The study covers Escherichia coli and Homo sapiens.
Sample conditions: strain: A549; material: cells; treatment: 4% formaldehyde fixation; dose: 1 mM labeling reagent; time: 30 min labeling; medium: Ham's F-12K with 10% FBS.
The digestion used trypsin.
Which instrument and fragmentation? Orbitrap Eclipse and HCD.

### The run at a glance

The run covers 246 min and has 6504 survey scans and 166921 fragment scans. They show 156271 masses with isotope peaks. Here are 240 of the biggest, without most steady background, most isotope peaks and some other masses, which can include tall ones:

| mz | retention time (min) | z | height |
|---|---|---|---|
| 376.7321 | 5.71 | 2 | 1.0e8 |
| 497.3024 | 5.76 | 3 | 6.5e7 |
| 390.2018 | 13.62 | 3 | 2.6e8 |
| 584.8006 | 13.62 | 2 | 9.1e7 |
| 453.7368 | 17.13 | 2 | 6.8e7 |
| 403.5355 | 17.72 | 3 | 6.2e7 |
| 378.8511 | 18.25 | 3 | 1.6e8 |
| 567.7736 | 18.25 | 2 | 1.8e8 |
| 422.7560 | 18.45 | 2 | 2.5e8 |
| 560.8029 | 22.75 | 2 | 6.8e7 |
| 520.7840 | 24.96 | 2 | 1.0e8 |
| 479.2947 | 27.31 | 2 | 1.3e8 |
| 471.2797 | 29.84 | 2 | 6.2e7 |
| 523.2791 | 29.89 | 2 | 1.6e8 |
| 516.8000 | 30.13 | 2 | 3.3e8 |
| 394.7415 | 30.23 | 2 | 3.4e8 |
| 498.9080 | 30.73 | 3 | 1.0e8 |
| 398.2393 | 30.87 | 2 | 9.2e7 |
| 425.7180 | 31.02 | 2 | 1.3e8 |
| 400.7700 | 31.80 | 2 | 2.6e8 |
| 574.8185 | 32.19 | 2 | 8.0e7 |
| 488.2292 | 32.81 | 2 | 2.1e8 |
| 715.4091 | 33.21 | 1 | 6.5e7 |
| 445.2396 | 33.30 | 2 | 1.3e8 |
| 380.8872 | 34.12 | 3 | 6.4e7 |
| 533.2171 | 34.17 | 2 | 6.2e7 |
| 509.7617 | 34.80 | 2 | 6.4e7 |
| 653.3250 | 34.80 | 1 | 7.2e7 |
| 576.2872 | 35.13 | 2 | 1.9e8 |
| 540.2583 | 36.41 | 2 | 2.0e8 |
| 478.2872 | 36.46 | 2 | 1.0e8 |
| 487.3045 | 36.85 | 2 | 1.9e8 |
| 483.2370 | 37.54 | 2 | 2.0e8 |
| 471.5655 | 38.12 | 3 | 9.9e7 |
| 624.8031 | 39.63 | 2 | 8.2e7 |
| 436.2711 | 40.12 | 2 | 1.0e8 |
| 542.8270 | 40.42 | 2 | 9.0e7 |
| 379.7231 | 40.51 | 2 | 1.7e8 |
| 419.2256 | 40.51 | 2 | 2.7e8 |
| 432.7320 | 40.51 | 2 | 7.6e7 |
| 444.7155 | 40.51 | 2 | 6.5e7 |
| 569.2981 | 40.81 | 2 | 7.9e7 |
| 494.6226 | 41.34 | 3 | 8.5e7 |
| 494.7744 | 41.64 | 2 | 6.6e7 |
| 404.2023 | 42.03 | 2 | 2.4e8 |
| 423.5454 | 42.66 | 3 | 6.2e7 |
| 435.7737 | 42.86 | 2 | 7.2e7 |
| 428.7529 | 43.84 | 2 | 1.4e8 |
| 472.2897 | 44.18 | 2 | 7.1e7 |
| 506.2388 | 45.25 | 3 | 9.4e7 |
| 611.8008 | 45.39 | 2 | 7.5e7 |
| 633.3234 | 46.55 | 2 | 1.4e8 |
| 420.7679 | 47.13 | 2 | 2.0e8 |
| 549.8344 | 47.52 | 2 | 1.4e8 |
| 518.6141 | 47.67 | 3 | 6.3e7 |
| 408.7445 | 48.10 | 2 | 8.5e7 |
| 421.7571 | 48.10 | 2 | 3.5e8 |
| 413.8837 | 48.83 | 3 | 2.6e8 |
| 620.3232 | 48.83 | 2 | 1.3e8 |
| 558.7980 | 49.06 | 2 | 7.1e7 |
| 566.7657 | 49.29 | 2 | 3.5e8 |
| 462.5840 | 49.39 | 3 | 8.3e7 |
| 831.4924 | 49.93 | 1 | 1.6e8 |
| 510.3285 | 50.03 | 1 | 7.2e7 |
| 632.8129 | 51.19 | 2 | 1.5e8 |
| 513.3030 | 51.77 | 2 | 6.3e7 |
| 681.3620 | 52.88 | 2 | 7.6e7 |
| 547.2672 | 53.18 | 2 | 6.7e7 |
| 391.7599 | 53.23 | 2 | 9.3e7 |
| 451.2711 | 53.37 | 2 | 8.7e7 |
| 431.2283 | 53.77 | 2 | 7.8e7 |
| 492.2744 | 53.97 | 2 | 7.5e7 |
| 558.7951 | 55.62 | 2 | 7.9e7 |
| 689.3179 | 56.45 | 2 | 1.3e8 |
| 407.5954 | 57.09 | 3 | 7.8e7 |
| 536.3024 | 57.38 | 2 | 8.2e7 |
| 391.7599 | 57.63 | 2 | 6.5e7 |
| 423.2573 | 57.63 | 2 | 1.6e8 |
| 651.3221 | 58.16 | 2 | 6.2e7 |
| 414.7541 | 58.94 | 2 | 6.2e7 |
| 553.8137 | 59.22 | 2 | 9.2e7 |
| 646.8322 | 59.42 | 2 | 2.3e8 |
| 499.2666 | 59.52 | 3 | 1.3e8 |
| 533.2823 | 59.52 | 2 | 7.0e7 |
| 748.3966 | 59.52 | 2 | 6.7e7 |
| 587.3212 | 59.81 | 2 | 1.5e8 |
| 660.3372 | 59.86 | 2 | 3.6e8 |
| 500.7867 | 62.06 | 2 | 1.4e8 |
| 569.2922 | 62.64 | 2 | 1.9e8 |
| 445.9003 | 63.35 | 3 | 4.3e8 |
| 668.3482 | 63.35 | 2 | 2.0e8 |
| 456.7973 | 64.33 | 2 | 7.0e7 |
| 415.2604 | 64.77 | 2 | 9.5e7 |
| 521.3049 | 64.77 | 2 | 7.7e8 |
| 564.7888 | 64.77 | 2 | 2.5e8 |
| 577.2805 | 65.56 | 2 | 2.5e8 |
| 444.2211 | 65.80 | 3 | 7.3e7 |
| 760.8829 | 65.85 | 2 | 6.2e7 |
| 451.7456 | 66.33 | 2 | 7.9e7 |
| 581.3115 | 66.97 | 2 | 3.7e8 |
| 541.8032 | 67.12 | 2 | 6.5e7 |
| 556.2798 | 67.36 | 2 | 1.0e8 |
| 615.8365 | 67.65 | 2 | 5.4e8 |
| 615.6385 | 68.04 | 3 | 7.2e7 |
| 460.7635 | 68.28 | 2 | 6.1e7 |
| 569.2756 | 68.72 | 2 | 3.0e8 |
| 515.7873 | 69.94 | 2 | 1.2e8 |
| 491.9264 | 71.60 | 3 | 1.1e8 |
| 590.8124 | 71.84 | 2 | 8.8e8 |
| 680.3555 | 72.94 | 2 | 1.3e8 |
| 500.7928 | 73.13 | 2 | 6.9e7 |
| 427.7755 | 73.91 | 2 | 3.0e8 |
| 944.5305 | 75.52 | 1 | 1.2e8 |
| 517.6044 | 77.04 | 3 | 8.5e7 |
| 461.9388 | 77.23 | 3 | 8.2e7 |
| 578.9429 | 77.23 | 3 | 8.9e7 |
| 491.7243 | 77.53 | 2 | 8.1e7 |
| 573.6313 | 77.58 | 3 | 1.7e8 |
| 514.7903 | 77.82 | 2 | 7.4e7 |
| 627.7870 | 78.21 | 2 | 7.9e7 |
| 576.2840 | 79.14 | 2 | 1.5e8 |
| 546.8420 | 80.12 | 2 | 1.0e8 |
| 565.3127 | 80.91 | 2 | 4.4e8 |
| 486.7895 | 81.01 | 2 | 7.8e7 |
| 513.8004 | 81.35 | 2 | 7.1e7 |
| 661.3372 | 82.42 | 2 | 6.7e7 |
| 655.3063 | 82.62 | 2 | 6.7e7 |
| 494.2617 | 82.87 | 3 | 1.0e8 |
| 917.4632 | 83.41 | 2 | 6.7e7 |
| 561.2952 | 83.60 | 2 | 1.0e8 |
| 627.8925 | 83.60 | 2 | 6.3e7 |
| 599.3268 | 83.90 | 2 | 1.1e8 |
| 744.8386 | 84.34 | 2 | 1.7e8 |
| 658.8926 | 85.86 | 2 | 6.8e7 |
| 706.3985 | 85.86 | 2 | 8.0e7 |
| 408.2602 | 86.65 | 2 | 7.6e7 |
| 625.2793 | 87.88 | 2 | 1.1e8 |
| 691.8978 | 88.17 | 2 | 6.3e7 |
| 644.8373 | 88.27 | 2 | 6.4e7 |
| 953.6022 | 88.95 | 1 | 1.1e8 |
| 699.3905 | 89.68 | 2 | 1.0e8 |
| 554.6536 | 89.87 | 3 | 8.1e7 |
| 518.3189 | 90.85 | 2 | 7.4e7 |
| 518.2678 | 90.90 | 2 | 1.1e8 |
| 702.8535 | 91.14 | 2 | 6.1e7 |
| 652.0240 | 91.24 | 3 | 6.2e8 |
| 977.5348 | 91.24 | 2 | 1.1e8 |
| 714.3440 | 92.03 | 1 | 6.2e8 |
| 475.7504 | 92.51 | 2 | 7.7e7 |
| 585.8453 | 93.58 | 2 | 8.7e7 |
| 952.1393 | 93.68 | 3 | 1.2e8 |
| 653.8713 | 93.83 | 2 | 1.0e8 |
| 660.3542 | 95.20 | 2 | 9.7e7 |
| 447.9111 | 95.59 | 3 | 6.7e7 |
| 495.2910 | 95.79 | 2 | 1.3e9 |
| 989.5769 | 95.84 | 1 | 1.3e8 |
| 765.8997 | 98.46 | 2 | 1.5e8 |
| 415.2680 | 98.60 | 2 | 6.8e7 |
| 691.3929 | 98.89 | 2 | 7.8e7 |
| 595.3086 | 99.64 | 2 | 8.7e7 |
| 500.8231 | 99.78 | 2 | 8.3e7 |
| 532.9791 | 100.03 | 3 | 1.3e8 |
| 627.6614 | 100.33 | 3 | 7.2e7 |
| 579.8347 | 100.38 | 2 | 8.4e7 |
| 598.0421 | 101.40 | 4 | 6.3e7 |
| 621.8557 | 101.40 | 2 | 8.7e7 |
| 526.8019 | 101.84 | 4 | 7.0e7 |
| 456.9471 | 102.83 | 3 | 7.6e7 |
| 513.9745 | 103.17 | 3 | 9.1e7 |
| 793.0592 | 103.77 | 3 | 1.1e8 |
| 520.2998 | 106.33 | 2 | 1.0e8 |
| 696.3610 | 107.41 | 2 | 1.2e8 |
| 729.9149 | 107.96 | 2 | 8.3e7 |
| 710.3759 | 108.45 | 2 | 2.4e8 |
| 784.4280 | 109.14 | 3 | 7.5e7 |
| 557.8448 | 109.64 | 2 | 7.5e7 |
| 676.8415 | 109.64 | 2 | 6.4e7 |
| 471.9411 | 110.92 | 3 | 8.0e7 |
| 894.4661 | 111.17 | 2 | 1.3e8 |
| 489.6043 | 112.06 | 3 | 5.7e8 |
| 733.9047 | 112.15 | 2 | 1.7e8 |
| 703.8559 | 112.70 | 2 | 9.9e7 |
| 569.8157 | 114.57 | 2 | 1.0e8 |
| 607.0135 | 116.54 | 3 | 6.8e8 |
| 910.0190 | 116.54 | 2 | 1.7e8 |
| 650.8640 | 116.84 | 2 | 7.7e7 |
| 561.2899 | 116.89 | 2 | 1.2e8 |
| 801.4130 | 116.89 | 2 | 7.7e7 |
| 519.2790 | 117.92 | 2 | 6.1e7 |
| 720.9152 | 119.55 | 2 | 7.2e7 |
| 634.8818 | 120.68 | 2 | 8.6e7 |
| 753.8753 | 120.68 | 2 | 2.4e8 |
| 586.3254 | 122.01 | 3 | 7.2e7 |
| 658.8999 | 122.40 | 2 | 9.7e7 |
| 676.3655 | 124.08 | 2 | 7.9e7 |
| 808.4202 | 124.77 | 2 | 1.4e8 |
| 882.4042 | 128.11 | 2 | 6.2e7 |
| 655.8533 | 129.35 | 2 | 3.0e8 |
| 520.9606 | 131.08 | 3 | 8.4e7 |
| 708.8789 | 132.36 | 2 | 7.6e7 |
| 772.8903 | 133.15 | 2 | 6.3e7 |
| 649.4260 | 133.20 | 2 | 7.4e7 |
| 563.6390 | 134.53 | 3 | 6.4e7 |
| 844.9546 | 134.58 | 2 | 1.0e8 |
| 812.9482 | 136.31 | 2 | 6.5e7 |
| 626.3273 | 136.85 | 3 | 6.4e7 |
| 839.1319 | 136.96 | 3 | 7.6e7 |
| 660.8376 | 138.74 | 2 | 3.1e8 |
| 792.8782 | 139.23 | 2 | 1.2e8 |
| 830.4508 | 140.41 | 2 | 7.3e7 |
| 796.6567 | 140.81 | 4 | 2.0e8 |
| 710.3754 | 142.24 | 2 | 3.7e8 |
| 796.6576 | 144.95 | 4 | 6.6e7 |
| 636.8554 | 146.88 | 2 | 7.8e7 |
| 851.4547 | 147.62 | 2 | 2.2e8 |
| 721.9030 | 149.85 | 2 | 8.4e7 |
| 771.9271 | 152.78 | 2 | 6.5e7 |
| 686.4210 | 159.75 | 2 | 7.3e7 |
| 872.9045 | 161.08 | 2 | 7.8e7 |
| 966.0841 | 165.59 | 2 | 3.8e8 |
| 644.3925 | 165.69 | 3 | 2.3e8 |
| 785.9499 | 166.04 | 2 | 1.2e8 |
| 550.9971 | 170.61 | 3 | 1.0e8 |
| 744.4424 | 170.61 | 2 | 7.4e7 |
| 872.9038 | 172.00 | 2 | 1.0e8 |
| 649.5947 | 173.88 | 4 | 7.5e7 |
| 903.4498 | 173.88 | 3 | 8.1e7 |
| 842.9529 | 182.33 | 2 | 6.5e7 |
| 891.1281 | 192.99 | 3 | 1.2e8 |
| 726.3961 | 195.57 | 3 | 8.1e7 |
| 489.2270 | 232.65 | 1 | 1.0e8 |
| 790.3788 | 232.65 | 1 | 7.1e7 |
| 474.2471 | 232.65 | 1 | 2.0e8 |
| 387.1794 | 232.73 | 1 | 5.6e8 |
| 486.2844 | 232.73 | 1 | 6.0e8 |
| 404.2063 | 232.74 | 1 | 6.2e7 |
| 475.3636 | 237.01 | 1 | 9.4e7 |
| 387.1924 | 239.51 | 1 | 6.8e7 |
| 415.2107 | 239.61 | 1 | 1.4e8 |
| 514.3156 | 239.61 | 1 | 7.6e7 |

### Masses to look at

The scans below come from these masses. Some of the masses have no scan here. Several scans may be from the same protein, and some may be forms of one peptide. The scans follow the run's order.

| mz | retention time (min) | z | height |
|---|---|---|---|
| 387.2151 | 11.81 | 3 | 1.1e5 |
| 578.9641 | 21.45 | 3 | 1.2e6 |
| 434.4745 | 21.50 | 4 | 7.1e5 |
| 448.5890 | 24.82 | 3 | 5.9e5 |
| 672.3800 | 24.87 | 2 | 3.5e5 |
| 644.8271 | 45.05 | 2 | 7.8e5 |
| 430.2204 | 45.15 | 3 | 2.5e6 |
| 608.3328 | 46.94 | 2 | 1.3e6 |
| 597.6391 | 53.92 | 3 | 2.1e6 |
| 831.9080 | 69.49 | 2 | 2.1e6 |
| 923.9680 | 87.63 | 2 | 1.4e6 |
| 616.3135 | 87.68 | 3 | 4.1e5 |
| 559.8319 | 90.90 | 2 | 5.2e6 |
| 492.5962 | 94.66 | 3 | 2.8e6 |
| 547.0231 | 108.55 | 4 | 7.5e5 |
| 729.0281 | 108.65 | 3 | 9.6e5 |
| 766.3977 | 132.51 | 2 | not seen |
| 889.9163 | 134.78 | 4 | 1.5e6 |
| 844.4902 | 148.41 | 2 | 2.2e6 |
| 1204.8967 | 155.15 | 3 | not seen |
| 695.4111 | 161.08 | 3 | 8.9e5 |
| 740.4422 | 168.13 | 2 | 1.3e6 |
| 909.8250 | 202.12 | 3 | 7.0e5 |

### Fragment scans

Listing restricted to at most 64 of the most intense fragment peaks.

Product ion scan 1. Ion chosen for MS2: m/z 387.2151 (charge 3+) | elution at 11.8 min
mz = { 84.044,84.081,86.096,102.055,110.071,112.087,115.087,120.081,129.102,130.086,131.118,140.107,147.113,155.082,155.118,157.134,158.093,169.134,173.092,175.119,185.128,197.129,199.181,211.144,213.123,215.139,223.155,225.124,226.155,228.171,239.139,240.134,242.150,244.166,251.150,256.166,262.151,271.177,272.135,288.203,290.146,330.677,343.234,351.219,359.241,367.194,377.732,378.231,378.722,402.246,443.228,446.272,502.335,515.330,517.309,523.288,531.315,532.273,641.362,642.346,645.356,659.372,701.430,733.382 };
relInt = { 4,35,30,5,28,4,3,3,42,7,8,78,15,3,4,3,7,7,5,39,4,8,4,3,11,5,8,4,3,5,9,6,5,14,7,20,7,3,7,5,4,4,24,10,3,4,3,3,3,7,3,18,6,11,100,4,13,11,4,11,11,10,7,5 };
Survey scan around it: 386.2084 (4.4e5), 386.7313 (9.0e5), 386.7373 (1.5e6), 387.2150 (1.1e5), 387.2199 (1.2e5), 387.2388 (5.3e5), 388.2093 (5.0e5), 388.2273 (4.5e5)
Fragment annotation: y1 147.11; y7 733.38; y7²⁺ 367.19; y1-H2O 129.10; y1-NH3 130.09; a2 173.09; imm(E-H2O) 84.04; imm(K-NH3) 84.08; imm(L/I) 86.10; imm(E) 102.06
Proposed peptides: {"AEIIADKQSGK": "about even", "KLDASILEDR": "less likely"}
More than one sequence is compatible with the scan.
From: Heterogeneous nuclear ribonucleoprotein A0 (HNRNPA0, Q13151), if the peptide is right

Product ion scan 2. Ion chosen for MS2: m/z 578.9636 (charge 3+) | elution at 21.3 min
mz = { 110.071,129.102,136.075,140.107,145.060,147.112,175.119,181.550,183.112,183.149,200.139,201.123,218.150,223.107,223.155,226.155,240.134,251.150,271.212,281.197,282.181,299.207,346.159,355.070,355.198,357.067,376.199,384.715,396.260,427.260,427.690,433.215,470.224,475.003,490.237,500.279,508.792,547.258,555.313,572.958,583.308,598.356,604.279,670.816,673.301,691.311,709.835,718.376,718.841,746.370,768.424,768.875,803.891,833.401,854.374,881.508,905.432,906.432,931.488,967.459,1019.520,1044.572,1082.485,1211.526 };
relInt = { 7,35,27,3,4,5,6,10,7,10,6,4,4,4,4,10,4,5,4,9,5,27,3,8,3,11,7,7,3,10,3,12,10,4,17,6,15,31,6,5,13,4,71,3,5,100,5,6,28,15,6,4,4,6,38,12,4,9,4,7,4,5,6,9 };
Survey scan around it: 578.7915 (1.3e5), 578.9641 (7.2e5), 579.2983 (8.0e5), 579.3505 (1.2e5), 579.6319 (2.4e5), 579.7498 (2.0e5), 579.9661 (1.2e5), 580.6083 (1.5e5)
Fragment annotation: y1 175.12; y5 433.22; y6 490.24; y7 547.26; y8 604.28; y9 691.31; y9²⁺ 346.16; y10 854.37; y10²⁺ 427.69; y11 967.46; y12 1082.49; y13 1211.53; y15²⁺ 718.84; y17²⁺ 803.89; b2 200.14; b3 299.21; b4 396.26; b7 768.42; b7²⁺ 384.72; b8 881.51; b9 1044.57; y9-H2O 673.30; y15-H2O²⁺ 709.84; b2-NH3 183.11; b3-H2O 281.20; b3-NH3 282.18; a3 271.21; precursor-H2O³⁺ 572.96; int(SG) 145.06; int(PK) 226.16; int(PKE) 355.20; int(PKED) 470.22; int(PKEDI) 583.31; int(PKEDIY) 746.37; imm(Y) 136.08
Proposed peptides: {"KAVPKEDIYSGGGGGGSR": "almost certain"}
From: Heterogeneous nuclear ribonucleoprotein A0 (HNRNPA0, Q13151)

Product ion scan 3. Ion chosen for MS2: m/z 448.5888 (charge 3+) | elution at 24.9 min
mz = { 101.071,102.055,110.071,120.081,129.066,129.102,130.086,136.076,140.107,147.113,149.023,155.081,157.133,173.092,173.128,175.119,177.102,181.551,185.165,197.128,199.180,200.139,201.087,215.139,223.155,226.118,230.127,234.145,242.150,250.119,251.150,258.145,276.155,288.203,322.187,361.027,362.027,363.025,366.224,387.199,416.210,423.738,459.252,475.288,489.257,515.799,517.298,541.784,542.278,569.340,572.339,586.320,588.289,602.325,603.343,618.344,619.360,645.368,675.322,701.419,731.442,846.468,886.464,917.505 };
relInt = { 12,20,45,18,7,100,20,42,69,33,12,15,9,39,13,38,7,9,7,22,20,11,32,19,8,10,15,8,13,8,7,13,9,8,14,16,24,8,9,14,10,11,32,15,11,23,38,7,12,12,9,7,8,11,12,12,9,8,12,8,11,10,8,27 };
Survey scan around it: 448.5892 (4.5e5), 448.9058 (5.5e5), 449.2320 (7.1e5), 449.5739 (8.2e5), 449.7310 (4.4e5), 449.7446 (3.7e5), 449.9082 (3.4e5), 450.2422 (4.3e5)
Fragment annotation: y1 147.11; y4 475.29; y5 603.34; y6 731.44; y6²⁺ 366.22; y7 846.47; y7²⁺ 423.74; y8 917.51; y8²⁺ 459.25; y9²⁺ 515.80; y10²⁺ 572.34; b2 201.09; y1-H2O 129.10; y1-NH3 130.09; y5-NH3 586.32; a2 173.09; imm(Q) 101.07; imm(E) 102.06
Proposed peptides: {"AEIIADKQSGK[+56.0262]K": "highly likely"}
From: Heterogeneous nuclear ribonucleoprotein A0 (HNRNPA0, Q13151)

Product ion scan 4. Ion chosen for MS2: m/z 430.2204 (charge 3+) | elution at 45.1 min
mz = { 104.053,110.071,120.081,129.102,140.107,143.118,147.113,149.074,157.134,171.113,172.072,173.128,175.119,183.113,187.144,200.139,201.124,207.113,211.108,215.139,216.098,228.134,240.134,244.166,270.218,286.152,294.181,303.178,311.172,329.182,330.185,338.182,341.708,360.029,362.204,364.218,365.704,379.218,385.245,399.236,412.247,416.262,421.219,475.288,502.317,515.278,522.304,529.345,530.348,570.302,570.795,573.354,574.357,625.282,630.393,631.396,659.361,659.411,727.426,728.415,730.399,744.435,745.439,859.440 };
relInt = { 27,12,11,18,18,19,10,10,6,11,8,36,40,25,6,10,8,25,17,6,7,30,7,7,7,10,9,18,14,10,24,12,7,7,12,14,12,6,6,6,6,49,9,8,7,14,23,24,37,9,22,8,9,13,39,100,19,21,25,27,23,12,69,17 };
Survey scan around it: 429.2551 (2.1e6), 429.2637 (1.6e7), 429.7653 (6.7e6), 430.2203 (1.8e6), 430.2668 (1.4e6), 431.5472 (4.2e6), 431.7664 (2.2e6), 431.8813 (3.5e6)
Fragment annotation: y1 175.12; y2 338.18; y3 522.30; y4 659.36; y4²⁺ 330.19; y5 730.40; y5²⁺ 365.70; y6 859.44; y8²⁺ 515.28; y6-H2O²⁺ 421.22; y9-H2O²⁺ 570.30; y9-NH3²⁺ 570.80; imm(M) 104.05; imm(H) 110.07
Proposed peptides: {"MQGLEAHK[+56.0262]YR": "highly likely"}
From: Tricarboxylate transport protein, mitochondrial (SLC25A1, P53007)

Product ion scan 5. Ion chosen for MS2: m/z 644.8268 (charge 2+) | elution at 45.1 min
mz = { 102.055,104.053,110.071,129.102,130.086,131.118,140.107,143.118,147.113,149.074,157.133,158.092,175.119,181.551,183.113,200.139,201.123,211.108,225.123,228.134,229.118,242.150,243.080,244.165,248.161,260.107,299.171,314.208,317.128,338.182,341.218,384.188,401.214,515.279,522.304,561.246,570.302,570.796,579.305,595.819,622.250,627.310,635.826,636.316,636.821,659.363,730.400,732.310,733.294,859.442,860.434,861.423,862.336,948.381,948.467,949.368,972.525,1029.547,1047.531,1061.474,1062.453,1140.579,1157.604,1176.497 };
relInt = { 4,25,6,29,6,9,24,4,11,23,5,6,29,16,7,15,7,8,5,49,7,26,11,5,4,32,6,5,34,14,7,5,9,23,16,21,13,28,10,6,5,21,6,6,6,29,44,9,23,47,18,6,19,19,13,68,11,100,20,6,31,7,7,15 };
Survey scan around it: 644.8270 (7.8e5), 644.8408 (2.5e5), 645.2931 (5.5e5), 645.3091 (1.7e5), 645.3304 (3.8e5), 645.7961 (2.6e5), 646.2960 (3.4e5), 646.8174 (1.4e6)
Same neutral mass as scan 4, in a different charge state and at about the same time. The peaks in common include that scan's y1, y2, y3, y4, y5, y6 and y8²⁺.
Fragment annotation: y1 175.12; y2 338.18; y3 522.30; y4 659.36; y5 730.40; y6 859.44; y7 972.53; y8 1029.55; y8²⁺ 515.28; y9 1157.60; y9²⁺ 579.31; b2 260.11; b3 317.13; y1-NH3 158.09; y9-NH3 1140.58; y9-H2O²⁺ 570.30; y9-NH3²⁺ 570.80; b2-NH3 243.08; precursor-H2O²⁺ 635.83; precursor-NH3²⁺ 636.32; int(QGL) 299.17; imm(E) 102.06; imm(M) 104.05; imm(H) 110.07; precursor-NH3²⁺ isotope 636.82
Proposed peptides: {"MQGLEAHK[+56.0262]YR": "highly likely"}
From: Tricarboxylate transport protein, mitochondrial (SLC25A1, P53007)

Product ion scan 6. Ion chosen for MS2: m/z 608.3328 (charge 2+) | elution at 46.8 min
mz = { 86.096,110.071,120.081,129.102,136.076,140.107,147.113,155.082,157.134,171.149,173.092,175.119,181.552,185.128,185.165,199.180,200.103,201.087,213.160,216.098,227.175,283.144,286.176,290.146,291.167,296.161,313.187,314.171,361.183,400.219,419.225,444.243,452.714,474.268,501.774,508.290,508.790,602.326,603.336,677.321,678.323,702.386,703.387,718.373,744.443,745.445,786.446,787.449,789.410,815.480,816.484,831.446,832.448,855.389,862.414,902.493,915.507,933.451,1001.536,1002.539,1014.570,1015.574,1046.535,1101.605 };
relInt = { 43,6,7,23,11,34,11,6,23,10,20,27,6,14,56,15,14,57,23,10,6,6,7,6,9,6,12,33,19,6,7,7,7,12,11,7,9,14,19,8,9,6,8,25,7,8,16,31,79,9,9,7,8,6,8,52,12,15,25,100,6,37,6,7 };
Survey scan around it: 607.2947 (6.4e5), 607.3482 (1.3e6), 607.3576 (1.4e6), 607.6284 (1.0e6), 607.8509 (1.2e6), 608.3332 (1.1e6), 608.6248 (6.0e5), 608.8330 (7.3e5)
Relative to scan 3, this peptide measures about 128.09 Da lighter. Recurring here: scan 3's b2 and y1. Moved by the same mass, divided by the ion's charge: scan 3's y7 to 718.37 (y6 here), y8 to 789.41 (y7 here), y10²⁺ to 508.29 (y9²⁺ here).
Fragment annotation: y1 147.11; y3 291.17; y4 419.23; y6 718.37; y7 789.41; y8 902.49; y9 1015.57; y9²⁺ 508.29; b2 201.09; b3 314.17; y1-H2O 129.10; b3-H2O 296.16; a2 173.09; a3 286.18; int(K[+56.0262]QS) 400.22; imm(L/I) 86.10; y9²⁺ isotope 508.79
Proposed peptides: {"AEIIADK[+56.0262]QSGK": "highly likely"}
From: Heterogeneous nuclear ribonucleoprotein A0 (HNRNPA0, Q13151)

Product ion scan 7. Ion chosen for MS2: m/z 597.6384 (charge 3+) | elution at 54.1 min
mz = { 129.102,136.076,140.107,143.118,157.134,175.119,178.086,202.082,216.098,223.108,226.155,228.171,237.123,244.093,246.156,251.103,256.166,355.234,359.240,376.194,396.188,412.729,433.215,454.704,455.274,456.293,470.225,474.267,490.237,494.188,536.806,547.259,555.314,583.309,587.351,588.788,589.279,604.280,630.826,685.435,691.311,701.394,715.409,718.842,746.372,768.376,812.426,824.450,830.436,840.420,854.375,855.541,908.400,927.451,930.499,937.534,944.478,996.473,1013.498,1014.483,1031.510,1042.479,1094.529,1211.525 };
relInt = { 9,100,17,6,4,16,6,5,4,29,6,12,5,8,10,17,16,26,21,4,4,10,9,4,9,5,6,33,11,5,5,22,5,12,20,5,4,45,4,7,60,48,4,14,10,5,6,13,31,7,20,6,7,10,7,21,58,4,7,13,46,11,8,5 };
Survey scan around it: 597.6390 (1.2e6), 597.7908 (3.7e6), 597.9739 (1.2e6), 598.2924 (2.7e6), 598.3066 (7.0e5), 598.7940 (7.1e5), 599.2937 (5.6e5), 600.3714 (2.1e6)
Relative to scan 2, this peptide measures about 56.02 Da heavier. The peaks in common include scan 2's y5, y6, y7, y8, y9, y10, y13 and y15²⁺. Moved by the same mass, divided by the ion's charge: scan 2's b2 to 256.17, b3 to 355.23, b7 to 824.45, b7²⁺ to 412.73, b8 to 937.53.
Fragment annotation: y1 175.12; y4 376.19; y5 433.22; y6 490.24; y7 547.26; y8 604.28; y9 691.31; y10 854.38; y13 1211.53; y15²⁺ 718.84; y16²⁺ 768.38; b2 256.17; b3 355.23; b7 824.45; b7²⁺ 412.73; b8 937.53; a1 157.13; a2 228.17; int(SGG) 202.08; int(YS-CO) 223.11; int(PK) 226.16; int(YS) 251.10; int(PKED) 470.23; int(PKEDI) 583.31; int(PKEDIY) 746.37; imm(Y) 136.08
Proposed peptides: {"K[+56.0262]AVPKEDIYSGGGGGGSR": "highly likely"}
From: Heterogeneous nuclear ribonucleoprotein A0 (HNRNPA0, Q13151)

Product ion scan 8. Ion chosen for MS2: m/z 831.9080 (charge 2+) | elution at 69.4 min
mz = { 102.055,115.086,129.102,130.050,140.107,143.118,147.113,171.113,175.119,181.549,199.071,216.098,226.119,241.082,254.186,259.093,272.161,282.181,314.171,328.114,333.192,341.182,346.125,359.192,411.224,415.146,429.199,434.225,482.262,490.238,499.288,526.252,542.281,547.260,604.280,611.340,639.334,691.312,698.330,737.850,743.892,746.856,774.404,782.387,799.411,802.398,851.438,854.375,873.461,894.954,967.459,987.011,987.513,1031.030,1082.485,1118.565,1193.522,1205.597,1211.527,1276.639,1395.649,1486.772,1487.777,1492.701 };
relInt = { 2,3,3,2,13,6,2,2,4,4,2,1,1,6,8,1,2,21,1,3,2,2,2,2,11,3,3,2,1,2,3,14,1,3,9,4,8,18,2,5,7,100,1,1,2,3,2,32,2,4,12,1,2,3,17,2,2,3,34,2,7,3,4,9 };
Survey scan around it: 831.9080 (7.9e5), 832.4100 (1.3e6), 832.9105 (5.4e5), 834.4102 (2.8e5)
Against scan 7, the neutral mass is about 128.09 Da lighter. Shared peaks include scan 7's y1, y6, y7, y8, y9, y10 and y13.
Fragment annotation: y1 175.12; y6 490.24; y7 547.26; y8 604.28; y9 691.31; y10 854.38; y11 967.46; y12 1082.49; y13 1211.53; y14 1395.65; y14²⁺ 698.33; y15 1492.70; y15²⁺ 746.86; b2 171.11; y13-H2O 1193.52; y15-H2O²⁺ 737.85; a2 143.12; int(PK[+56.0262]-CO) 254.19; int(PK[+56.0262]) 282.18; int(K[+56.0262]E) 314.17; int(PK[+56.0262]E) 411.22; int(K[+56.0262]ED) 429.20; int(PK[+56.0262]ED) 526.25; int(K[+56.0262]EDI) 542.28; int(PK[+56.0262]EDI) 639.33; int(PK[+56.0262]EDIY) 802.40; imm(E) 102.06
Proposed peptides: {"AVPK[+56.0262]EDIYSGGGGGGSR": "highly likely"}
From: Heterogeneous nuclear ribonucleoprotein A0 (HNRNPA0, Q13151)

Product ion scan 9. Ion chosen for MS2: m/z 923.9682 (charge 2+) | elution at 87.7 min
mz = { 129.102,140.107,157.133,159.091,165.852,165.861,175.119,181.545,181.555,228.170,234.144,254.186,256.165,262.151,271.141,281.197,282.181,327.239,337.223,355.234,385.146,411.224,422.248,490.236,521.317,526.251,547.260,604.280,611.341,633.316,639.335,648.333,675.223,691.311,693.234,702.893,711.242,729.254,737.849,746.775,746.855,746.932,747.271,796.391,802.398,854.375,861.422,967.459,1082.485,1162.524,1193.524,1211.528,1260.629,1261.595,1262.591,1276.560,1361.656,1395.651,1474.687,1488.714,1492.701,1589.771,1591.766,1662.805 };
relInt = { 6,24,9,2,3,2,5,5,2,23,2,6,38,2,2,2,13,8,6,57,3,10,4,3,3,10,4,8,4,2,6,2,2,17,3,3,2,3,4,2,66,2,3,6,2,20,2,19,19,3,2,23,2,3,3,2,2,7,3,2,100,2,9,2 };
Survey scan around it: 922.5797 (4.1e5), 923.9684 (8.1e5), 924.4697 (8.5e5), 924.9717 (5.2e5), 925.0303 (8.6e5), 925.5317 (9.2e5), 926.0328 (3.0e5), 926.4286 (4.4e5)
Against scan 7, the neutral mass is about 56.03 Da heavier. Recurring here: that scan's b3, y1, y6, y7, y8, y9, y10 and y13. Moved by the same mass, divided by the ion's charge: scan 7's y15²⁺ to 746.86, y16²⁺ to 796.39.
Fragment annotation: y1 175.12; y2 262.15; y6 490.24; y7 547.26; y8 604.28; y9 691.31; y10 854.38; y11 967.46; y12 1082.49; y13 1211.53; y14 1395.65; y15 1492.70; y15²⁺ 746.86; y16 1591.77; y16²⁺ 796.39; y17 1662.81; b2 256.17; b3 355.23; y13-H2O 1193.52; y15-H2O 1474.69; y15-H2O²⁺ 737.85; b3-H2O 337.22; a1 157.13; a2 228.17; a3 327.24; int(PK[+56.0262]-CO) 254.19; int(PK[+56.0262]) 282.18; int(PK[+56.0262]E) 411.22; int(PK[+56.0262]ED) 526.25; int(PK[+56.0262]EDI) 639.34; int(PK[+56.0262]EDIY) 802.40
Proposed peptides: {"K[+56.0262]AVPK[+56.0262]EDIYSGGGGGGSR": "highly likely"}
From: Heterogeneous nuclear ribonucleoprotein A0 (HNRNPA0, Q13151)

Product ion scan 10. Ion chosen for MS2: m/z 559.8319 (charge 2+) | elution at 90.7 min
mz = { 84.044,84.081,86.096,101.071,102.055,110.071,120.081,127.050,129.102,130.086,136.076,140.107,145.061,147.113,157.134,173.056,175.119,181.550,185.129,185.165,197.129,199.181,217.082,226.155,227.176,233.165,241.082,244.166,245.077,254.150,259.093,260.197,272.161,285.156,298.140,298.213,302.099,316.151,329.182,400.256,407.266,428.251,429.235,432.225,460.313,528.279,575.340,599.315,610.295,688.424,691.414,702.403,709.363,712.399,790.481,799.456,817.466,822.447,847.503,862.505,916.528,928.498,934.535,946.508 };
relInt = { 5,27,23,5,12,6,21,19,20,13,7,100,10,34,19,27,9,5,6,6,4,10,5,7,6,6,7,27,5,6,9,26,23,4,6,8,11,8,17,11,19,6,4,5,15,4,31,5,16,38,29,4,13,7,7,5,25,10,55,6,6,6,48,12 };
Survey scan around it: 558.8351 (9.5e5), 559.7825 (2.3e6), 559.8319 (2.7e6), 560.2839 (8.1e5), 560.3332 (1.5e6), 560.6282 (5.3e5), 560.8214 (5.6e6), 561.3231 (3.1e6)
Fragment annotation: y1 147.11; y2 260.20; y3 407.27; y8 847.50; y9 934.54; b2 185.13; b3 272.16; b8 712.40; y1-H2O 129.10; y1-NH3 130.09; y9-H2O 916.53; b3-H2O 254.15; a2 157.13; a3 244.17; imm(K-NH3) 84.08; imm(L/I) 86.10; imm(F) 120.08
Proposed peptides: {"LASLNAAAFLK": "almost certain"}
From: Bromo adjacent homology domain-containing 1 protein (BAHD1, Q8TBE0)
Looks chimeric with: GDEELDSLIK (2+), giving b2 173.06; b3 302.10; y4 460.31; y5 575.34; y6 688.42; y7 817.47; y8 946.51

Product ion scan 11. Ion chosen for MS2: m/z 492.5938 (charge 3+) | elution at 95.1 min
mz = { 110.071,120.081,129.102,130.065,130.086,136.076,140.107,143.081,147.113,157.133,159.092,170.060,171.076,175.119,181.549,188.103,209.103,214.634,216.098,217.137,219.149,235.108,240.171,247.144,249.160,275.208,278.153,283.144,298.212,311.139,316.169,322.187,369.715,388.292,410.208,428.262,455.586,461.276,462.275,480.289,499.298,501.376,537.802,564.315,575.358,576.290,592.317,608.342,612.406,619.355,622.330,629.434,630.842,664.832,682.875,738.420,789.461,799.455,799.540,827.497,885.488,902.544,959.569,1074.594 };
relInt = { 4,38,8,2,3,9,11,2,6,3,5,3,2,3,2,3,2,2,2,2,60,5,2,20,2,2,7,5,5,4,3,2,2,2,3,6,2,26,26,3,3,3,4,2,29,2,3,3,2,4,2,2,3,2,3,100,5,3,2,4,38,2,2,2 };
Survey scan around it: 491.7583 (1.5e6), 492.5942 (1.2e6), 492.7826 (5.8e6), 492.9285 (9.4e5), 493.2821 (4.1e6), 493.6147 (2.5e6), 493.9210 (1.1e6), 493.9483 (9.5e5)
Fragment annotation: y1 147.11; y2 275.21; y3 388.29; y4 501.38; y5 629.43; y7 799.54; y8 959.57; y8²⁺ 480.29; y9 1074.59; y9²⁺ 537.80; y10²⁺ 630.84; b2 216.10; y1-H2O 129.10; y1-NH3 130.09; y5-NH3 612.41; y10-NH3²⁺ 622.33; a2 188.10; imm(W) 159.09
Proposed peptides: {"NTWDC[+57.0215]GLQILKK": "highly likely"}
From: Tricarboxylate transport protein, mitochondrial (SLC25A1, P53007)
Looks chimeric with: LPNNHIGISFIPR (3+), giving y1 175.12; b5 576.29; y5 619.36; y7 789.46; y8 902.54

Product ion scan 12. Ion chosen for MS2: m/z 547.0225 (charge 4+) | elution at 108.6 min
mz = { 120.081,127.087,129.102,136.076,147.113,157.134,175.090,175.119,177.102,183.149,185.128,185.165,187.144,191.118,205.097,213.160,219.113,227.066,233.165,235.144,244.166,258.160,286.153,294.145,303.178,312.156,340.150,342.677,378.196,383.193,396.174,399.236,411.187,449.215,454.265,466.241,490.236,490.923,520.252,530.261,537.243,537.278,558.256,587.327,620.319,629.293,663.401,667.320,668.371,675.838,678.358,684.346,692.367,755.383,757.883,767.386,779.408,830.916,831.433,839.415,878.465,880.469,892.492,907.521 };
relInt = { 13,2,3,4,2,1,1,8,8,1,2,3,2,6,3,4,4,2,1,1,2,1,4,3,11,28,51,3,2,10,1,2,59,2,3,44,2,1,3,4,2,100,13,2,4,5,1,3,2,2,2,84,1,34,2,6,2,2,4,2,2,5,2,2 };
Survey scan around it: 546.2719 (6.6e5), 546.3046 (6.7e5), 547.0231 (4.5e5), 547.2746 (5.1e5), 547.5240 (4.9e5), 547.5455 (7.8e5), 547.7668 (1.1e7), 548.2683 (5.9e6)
Fragment annotation: y1 147.11; y5²⁺ 244.17; y12²⁺ 620.32; y13²⁺ 684.35; y14²⁺ 757.88; y15²⁺ 839.42; b2 205.10; y1-H2O 129.10; y13-NH3²⁺ 675.84; a2 177.10; imm(F) 120.08; imm(Y) 136.08
Proposed peptides: {"GFGFVYFQN[+0.9840]HDAADKAAVVK": "about even"}
From: Heterogeneous nuclear ribonucleoprotein A0 (HNRNPA0, Q13151), if the peptide is right

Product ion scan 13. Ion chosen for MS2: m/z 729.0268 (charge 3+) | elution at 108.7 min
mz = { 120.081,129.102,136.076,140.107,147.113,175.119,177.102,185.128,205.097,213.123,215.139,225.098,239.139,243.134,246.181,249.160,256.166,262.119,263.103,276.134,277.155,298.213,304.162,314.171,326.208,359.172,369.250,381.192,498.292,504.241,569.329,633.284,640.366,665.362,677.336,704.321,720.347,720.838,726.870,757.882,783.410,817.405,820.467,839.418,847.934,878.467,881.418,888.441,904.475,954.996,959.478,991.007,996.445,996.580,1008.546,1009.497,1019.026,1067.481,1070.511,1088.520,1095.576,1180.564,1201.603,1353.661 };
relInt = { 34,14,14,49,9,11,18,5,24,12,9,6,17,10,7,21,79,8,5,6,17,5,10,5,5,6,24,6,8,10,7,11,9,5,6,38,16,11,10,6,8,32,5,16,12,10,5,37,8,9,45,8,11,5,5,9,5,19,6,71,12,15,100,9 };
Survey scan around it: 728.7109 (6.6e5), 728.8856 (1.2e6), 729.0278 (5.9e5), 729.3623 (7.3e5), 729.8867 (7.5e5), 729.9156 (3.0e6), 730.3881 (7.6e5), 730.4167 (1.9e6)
Fragment annotation: y1 147.11; y2 246.18; y14²⁺ 757.88; y15²⁺ 839.42; b2 205.10; b3 262.12; y1-H2O 129.10; a2 177.10; imm(F) 120.08; imm(Y) 136.08
Proposed peptides: {"GFGFVYFQN[+0.9840]HDAADKAAVVK": "about even", "GFGFVYFQ[+0.9840]NHDAADKAAVVK": "less likely"}
Localization is not certain.
From: Heterogeneous nuclear ribonucleoprotein A0 (HNRNPA0, Q13151), if the peptide is right

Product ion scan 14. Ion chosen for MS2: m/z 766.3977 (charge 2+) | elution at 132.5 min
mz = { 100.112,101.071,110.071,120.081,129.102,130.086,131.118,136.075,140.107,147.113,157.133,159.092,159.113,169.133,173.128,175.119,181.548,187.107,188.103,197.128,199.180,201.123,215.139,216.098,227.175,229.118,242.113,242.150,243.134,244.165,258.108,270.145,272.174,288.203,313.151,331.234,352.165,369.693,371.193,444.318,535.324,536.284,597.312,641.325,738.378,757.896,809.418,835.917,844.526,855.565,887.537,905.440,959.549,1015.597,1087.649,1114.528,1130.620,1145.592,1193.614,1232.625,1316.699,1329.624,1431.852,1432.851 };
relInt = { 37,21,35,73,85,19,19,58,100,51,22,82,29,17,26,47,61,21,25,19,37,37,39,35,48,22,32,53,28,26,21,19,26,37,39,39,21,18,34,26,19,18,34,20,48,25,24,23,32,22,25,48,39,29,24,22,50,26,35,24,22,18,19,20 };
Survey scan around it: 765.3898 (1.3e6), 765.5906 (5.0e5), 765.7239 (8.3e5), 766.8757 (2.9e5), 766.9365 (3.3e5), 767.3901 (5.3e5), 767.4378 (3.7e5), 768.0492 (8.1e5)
Compared with scan 11, this peptide measures about 56.02 Da heavier. Shared peaks include that scan's b2 and y1. Shifted by that mass: that scan's y2 to 331.23, y3 to 444.32, y7 to 855.57, y8 to 1015.60, y9 to 1130.62.
Fragment annotation: y1 147.11; y2 331.23; y3 444.32; y7 855.57; y8 1015.60; y9 1130.62; y10 1316.70; b2 216.10; y1-H2O 129.10; y1-NH3 130.09; a2 188.10; imm(Q) 101.07; imm(W) 159.09
Proposed peptides: {"NTWDC[+57.0215]GLQILK[+56.0262]K": "highly likely"}
From: Tricarboxylate transport protein, mitochondrial (SLC25A1, P53007)

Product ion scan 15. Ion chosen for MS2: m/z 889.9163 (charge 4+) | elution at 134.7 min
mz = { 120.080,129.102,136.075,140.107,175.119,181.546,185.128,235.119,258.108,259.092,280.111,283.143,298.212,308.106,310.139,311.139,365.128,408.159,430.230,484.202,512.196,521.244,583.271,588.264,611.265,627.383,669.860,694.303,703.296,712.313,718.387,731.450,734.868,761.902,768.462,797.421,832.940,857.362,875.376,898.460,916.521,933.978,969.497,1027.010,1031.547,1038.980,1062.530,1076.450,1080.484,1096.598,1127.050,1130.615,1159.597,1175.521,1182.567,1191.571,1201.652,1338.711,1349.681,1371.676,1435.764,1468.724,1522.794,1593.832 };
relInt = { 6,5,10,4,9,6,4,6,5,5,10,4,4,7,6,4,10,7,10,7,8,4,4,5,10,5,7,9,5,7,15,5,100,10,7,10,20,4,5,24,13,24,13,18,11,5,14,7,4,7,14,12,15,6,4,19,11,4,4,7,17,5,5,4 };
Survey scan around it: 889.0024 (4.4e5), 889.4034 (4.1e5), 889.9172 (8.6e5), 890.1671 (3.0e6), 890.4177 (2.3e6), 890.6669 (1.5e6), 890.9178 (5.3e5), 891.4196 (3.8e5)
Fragment annotation: y1 175.12; y8 916.52; y9 1031.55; y10 1130.62; y11 1201.65; y12 1338.71; y12²⁺ 669.86; y13 1435.76; y13²⁺ 718.39; y14 1522.79; y14²⁺ 761.90; y15 1593.83; y15²⁺ 797.42; y16²⁺ 832.94; y17²⁺ 898.46; y18²⁺ 933.98; y19²⁺ 969.50; y20²⁺ 1027.01; y21²⁺ 1062.53; y22²⁺ 1127.05; y23²⁺ 1191.57; b2 308.11; b3 365.13; b4 512.20; b5 611.27; b6 712.31; b7 875.38; b9 1076.45; b10 1175.52; y5-NH3 627.38; y23-H2O²⁺ 1182.57; b6-H2O 694.30; b7-H2O 857.36; a2 280.11; a4 484.20; a5 583.27; int(PH) 235.12; int(ADA) 258.11; int(EE) 259.09; imm(F) 120.08; imm(Y) 136.08
Proposed peptides: {"C[+57.0215]FGFVTYSNVEEADAAMAASPHAVDGNTVELKR": "almost certain"}
From: Heterogeneous nuclear ribonucleoprotein A0 (HNRNPA0, Q13151)
Looks chimeric with: MFEIVFEDPKIPGEK (2+), giving b3 408.16; y4 430.23; b4 521.24; y7 768.46; y10 1159.60; b11 1349.68

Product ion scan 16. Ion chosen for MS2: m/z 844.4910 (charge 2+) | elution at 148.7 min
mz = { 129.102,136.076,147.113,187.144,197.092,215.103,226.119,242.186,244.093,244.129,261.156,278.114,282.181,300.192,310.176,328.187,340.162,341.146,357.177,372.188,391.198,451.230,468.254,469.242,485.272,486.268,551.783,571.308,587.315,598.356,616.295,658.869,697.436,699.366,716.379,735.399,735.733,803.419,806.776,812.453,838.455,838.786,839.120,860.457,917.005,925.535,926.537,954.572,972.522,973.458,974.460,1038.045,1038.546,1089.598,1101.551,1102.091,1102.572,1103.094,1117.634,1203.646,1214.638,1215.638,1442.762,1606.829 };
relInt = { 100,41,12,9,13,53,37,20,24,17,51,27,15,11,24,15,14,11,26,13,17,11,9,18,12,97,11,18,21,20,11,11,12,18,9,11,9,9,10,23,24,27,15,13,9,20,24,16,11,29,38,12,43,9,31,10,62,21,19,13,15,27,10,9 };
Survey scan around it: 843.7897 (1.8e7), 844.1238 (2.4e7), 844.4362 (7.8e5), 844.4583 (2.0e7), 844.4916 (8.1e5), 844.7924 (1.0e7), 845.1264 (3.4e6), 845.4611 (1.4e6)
Fragment annotation: y6 697.44; y9 954.57; y10 1117.63; b9-H2O 860.46; imm(Y) 136.08
Proposed peptides: {"GLSSLLYGSIPK[+56.0262]AAVR": "about even"}
From: Tricarboxylate transport protein, mitochondrial (SLC25A1, P53007), if the peptide is right

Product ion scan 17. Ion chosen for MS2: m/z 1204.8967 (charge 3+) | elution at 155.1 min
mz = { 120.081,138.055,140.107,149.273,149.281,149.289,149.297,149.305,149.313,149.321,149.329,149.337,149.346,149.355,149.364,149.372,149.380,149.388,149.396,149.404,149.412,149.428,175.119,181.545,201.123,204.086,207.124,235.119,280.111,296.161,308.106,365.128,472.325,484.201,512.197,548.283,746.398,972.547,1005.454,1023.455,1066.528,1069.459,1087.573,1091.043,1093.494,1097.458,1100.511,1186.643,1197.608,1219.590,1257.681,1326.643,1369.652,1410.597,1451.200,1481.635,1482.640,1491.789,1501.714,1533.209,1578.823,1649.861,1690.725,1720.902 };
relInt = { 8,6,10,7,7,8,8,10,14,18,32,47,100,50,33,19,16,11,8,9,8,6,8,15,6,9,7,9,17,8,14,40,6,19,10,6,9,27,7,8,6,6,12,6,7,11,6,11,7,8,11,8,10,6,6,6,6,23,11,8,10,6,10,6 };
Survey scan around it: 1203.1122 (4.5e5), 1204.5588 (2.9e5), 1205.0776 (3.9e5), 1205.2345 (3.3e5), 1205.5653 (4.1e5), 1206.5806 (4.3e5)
Compared with scan 15, the neutral mass is about 56.03 Da heavier. Recurring here: scan 15's b2, b3, b4 and y1. Moved by the same mass: scan 15's y8 to 972.55, y9 to 1087.57, y10 to 1186.64, y11 to 1257.68, y13 to 1491.79.
Fragment annotation: y1 175.12; y3 472.33; y8 972.55; y9 1087.57; y10 1186.64; y11 1257.68; y13 1491.79; y13²⁺ 746.40; y14 1578.82; y15 1649.86; y16 1720.90; y23²⁺ 1219.59; y26²⁺ 1369.65; y27²⁺ 1451.20; y28²⁺ 1501.71; b2 308.11; b3 365.13; b4 512.20; a2 280.11; a4 484.20; imm(F) 120.08
Proposed peptides: {"C[+57.0215]FGFVTYSNVEEADAAMAASPHAVDGNTVELK[+56.0262]R": "highly likely"}
From: Heterogeneous nuclear ribonucleoprotein A0 (HNRNPA0, Q13151)

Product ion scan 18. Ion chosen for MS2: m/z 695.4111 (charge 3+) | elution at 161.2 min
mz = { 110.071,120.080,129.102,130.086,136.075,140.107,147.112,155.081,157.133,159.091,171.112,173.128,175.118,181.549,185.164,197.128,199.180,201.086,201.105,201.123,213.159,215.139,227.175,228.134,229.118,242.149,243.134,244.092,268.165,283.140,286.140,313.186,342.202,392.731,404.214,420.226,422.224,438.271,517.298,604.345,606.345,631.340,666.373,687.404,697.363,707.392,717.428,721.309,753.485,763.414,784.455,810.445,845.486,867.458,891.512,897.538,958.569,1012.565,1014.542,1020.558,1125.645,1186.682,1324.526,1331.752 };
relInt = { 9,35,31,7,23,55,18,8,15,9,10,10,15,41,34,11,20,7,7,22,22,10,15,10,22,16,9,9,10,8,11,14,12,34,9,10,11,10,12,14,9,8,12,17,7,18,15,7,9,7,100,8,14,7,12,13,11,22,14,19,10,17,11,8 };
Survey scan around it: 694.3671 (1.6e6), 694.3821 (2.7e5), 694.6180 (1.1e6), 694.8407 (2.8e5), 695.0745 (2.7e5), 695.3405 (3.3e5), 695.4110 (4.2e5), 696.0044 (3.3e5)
Fragment annotation: y1 147.11; y4 404.21; y5 517.30; y7 687.40; y8 784.46; y8²⁺ 392.73; y9 897.54; y10 1012.57; y11 1125.65; b4 420.23; b5 604.35; b6 717.43; b7 845.49; b8 958.57; b10 1186.68; y1-H2O 129.10; y1-NH3 130.09; y2-NH3 201.12; int(LPG) 268.17; int(GAK[+56.0262]) 313.19; int(LLD) 342.20; imm(Y) 136.08
Proposed peptides: {"YKGAK[+56.0262]IQLLDLPGIIEGAK with an M+1 precursor": "highly likely"}
From: Developmentally-regulated GTP-binding protein 1 (DRG1, Q9Y295)

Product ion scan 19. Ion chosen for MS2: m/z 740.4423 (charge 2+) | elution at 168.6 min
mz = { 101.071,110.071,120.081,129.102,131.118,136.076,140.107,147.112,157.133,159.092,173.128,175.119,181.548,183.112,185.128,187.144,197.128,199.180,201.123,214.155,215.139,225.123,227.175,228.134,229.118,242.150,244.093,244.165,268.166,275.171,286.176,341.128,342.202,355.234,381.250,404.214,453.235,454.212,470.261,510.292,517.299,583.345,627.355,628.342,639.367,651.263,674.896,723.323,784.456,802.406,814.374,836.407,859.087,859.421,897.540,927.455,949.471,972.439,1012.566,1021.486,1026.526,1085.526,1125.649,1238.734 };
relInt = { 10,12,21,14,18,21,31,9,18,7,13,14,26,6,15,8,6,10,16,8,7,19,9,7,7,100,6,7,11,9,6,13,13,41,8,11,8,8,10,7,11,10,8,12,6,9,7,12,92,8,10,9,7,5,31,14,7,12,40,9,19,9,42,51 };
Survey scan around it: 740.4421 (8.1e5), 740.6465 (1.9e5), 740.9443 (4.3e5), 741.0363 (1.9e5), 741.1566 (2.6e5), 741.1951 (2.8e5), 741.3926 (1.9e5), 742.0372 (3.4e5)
Fragment annotation: y1 147.11; y3 275.17; y4 404.21; y5 517.30; y8 784.46; y9 897.54; y10 1012.57; y11 1125.65; y12 1238.73; b2 242.15; b3 355.23; b5 583.35; y1-H2O 129.10; y2-NH3 201.12; y13-H2O²⁺ 674.90; b2-NH3 225.12; a2 214.16; int(LL-CO) 199.18; int(LL) 227.18; int(LD) 229.12; int(LPG) 268.17; int(LLD) 342.20; int(LPGI) 381.25; int(QLLD) 470.26; int(PGIIE) 510.29; imm(Q) 101.07
Proposed peptides: {"IQLLDLPGIIEGAK": "almost certain"}
From: Developmentally-regulated GTP-binding protein 1 (DRG1, Q9Y295)

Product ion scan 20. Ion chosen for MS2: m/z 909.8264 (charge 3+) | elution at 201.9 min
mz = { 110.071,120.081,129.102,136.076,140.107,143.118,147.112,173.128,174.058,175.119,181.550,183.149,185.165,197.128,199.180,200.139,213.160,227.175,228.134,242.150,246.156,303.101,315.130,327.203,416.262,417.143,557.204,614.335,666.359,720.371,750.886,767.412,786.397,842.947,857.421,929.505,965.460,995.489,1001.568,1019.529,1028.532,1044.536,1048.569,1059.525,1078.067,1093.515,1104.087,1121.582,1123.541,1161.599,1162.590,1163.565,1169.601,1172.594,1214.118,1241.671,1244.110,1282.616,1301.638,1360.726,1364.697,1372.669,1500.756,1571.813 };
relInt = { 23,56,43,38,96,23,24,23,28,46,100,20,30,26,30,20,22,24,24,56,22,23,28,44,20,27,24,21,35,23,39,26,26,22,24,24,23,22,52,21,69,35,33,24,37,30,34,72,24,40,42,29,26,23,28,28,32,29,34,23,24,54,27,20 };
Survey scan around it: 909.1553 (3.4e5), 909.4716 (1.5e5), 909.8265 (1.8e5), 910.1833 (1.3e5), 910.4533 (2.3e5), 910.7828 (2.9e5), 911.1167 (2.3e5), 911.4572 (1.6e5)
Fragment annotation: y8 1001.57; y9 1161.60; b6 614.34; b13 1169.60; y20-NH3²⁺ 1048.57; a2 143.12
Proposed peptides: {"GLLC[+57.0215]GLGAGVAEAVVVVC[+57.0215]PMETIKVK[+56.0262] with an M+1 precursor": "less likely", "GLLC[+57.0215]GLGAGVAEAVVVVC[+57.0215]PMETIK[+56.0262]VK with an M+1 precursor": "less likely"}
Localization is not certain.
From: Tricarboxylate transport protein, mitochondrial (SLC25A1, P53007), if the peptide is right

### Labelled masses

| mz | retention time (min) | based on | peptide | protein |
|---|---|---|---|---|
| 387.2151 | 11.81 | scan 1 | AEIIADKQSGK (uncertain) | HNRNPA0, if the peptide is right |
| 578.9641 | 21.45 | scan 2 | KAVPKEDIYSGGGGGGSR | HNRNPA0 |
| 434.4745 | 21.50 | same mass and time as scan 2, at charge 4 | KAVPKEDIYSGGGGGGSR | HNRNPA0 |
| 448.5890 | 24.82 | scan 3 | AEIIADKQSGK[+56.0262]K | HNRNPA0 |
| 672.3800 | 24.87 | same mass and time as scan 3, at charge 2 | AEIIADKQSGK[+56.0262]K | HNRNPA0 |
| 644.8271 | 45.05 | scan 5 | MQGLEAHK[+56.0262]YR | SLC25A1 |
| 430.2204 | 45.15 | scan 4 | MQGLEAHK[+56.0262]YR | SLC25A1 |
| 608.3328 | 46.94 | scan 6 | AEIIADK[+56.0262]QSGK | HNRNPA0 |
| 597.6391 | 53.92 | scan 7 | K[+56.0262]AVPKEDIYSGGGGGGSR | HNRNPA0 |
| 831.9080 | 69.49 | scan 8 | AVPK[+56.0262]EDIYSGGGGGGSR | HNRNPA0 |
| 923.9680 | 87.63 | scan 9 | K[+56.0262]AVPK[+56.0262]EDIYSGGGGGGSR | HNRNPA0 |
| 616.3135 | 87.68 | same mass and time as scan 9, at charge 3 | K[+56.0262]AVPK[+56.0262]EDIYSGGGGGGSR | HNRNPA0 |
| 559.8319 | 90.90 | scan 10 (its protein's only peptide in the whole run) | LASLNAAAFLK | BAHD1 (rests on one peptide) |
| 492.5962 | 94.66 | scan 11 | NTWDC[+57.0215]GLQILKK | SLC25A1 |
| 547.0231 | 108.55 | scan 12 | GFGFVYFQN[+0.9840]HDAADKAAVVK (uncertain) | HNRNPA0, if the peptide is right |
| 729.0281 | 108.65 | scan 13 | GFGFVYFQN[+0.9840]HDAADKAAVVK (only a guess) | HNRNPA0, if the peptide is right |
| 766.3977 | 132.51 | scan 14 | NTWDC[+57.0215]GLQILK[+56.0262]K | SLC25A1 |
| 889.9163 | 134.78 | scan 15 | C[+57.0215]FGFVTYSNVEEADAAMAASPHAVDGNTVELKR | HNRNPA0 |
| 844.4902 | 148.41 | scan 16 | GLSSLLYGSIPK[+56.0262]AAVR (only a guess) | SLC25A1, if the peptide is right |
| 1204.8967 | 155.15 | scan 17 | C[+57.0215]FGFVTYSNVEEADAAMAASPHAVDGNTVELK[+56.0262]R | HNRNPA0 |
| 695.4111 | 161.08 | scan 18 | YKGAK[+56.0262]IQLLDLPGIIEGAK with an M+1 precursor | DRG1 |
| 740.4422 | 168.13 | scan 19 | IQLLDLPGIIEGAK | DRG1 |
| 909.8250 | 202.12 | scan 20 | GLLC[+57.0215]GLGAGVAEAVVVVC[+57.0215]PMETIKVK[+56.0262] with an M+1 precursor (only a guess) | SLC25A1, if the peptide is right |

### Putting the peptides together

- Scans 2, 3, 6, 7, 8, 9, 15 and 17: 5 peptides of Heterogeneous nuclear ribonucleoprotein A0 (HNRNPA0, Q13151). These scans cover residues 49-81, 127-138 and 172-189 of its 305 residues. Scans 1, 12 and 13 may belong here too.
- Scans 4, 5, 11 and 14: 2 peptides of Tricarboxylate transport protein, mitochondrial (SLC25A1, P53007). These scans cover residues 248-269 of its 311 residues. Scans 16 and 20 may belong here too.
- Scans 18 and 19: 2 peptides of Developmentally-regulated GTP-binding protein 1 (DRG1, Q9Y295). These scans cover residues 108-126 of its 367 residues.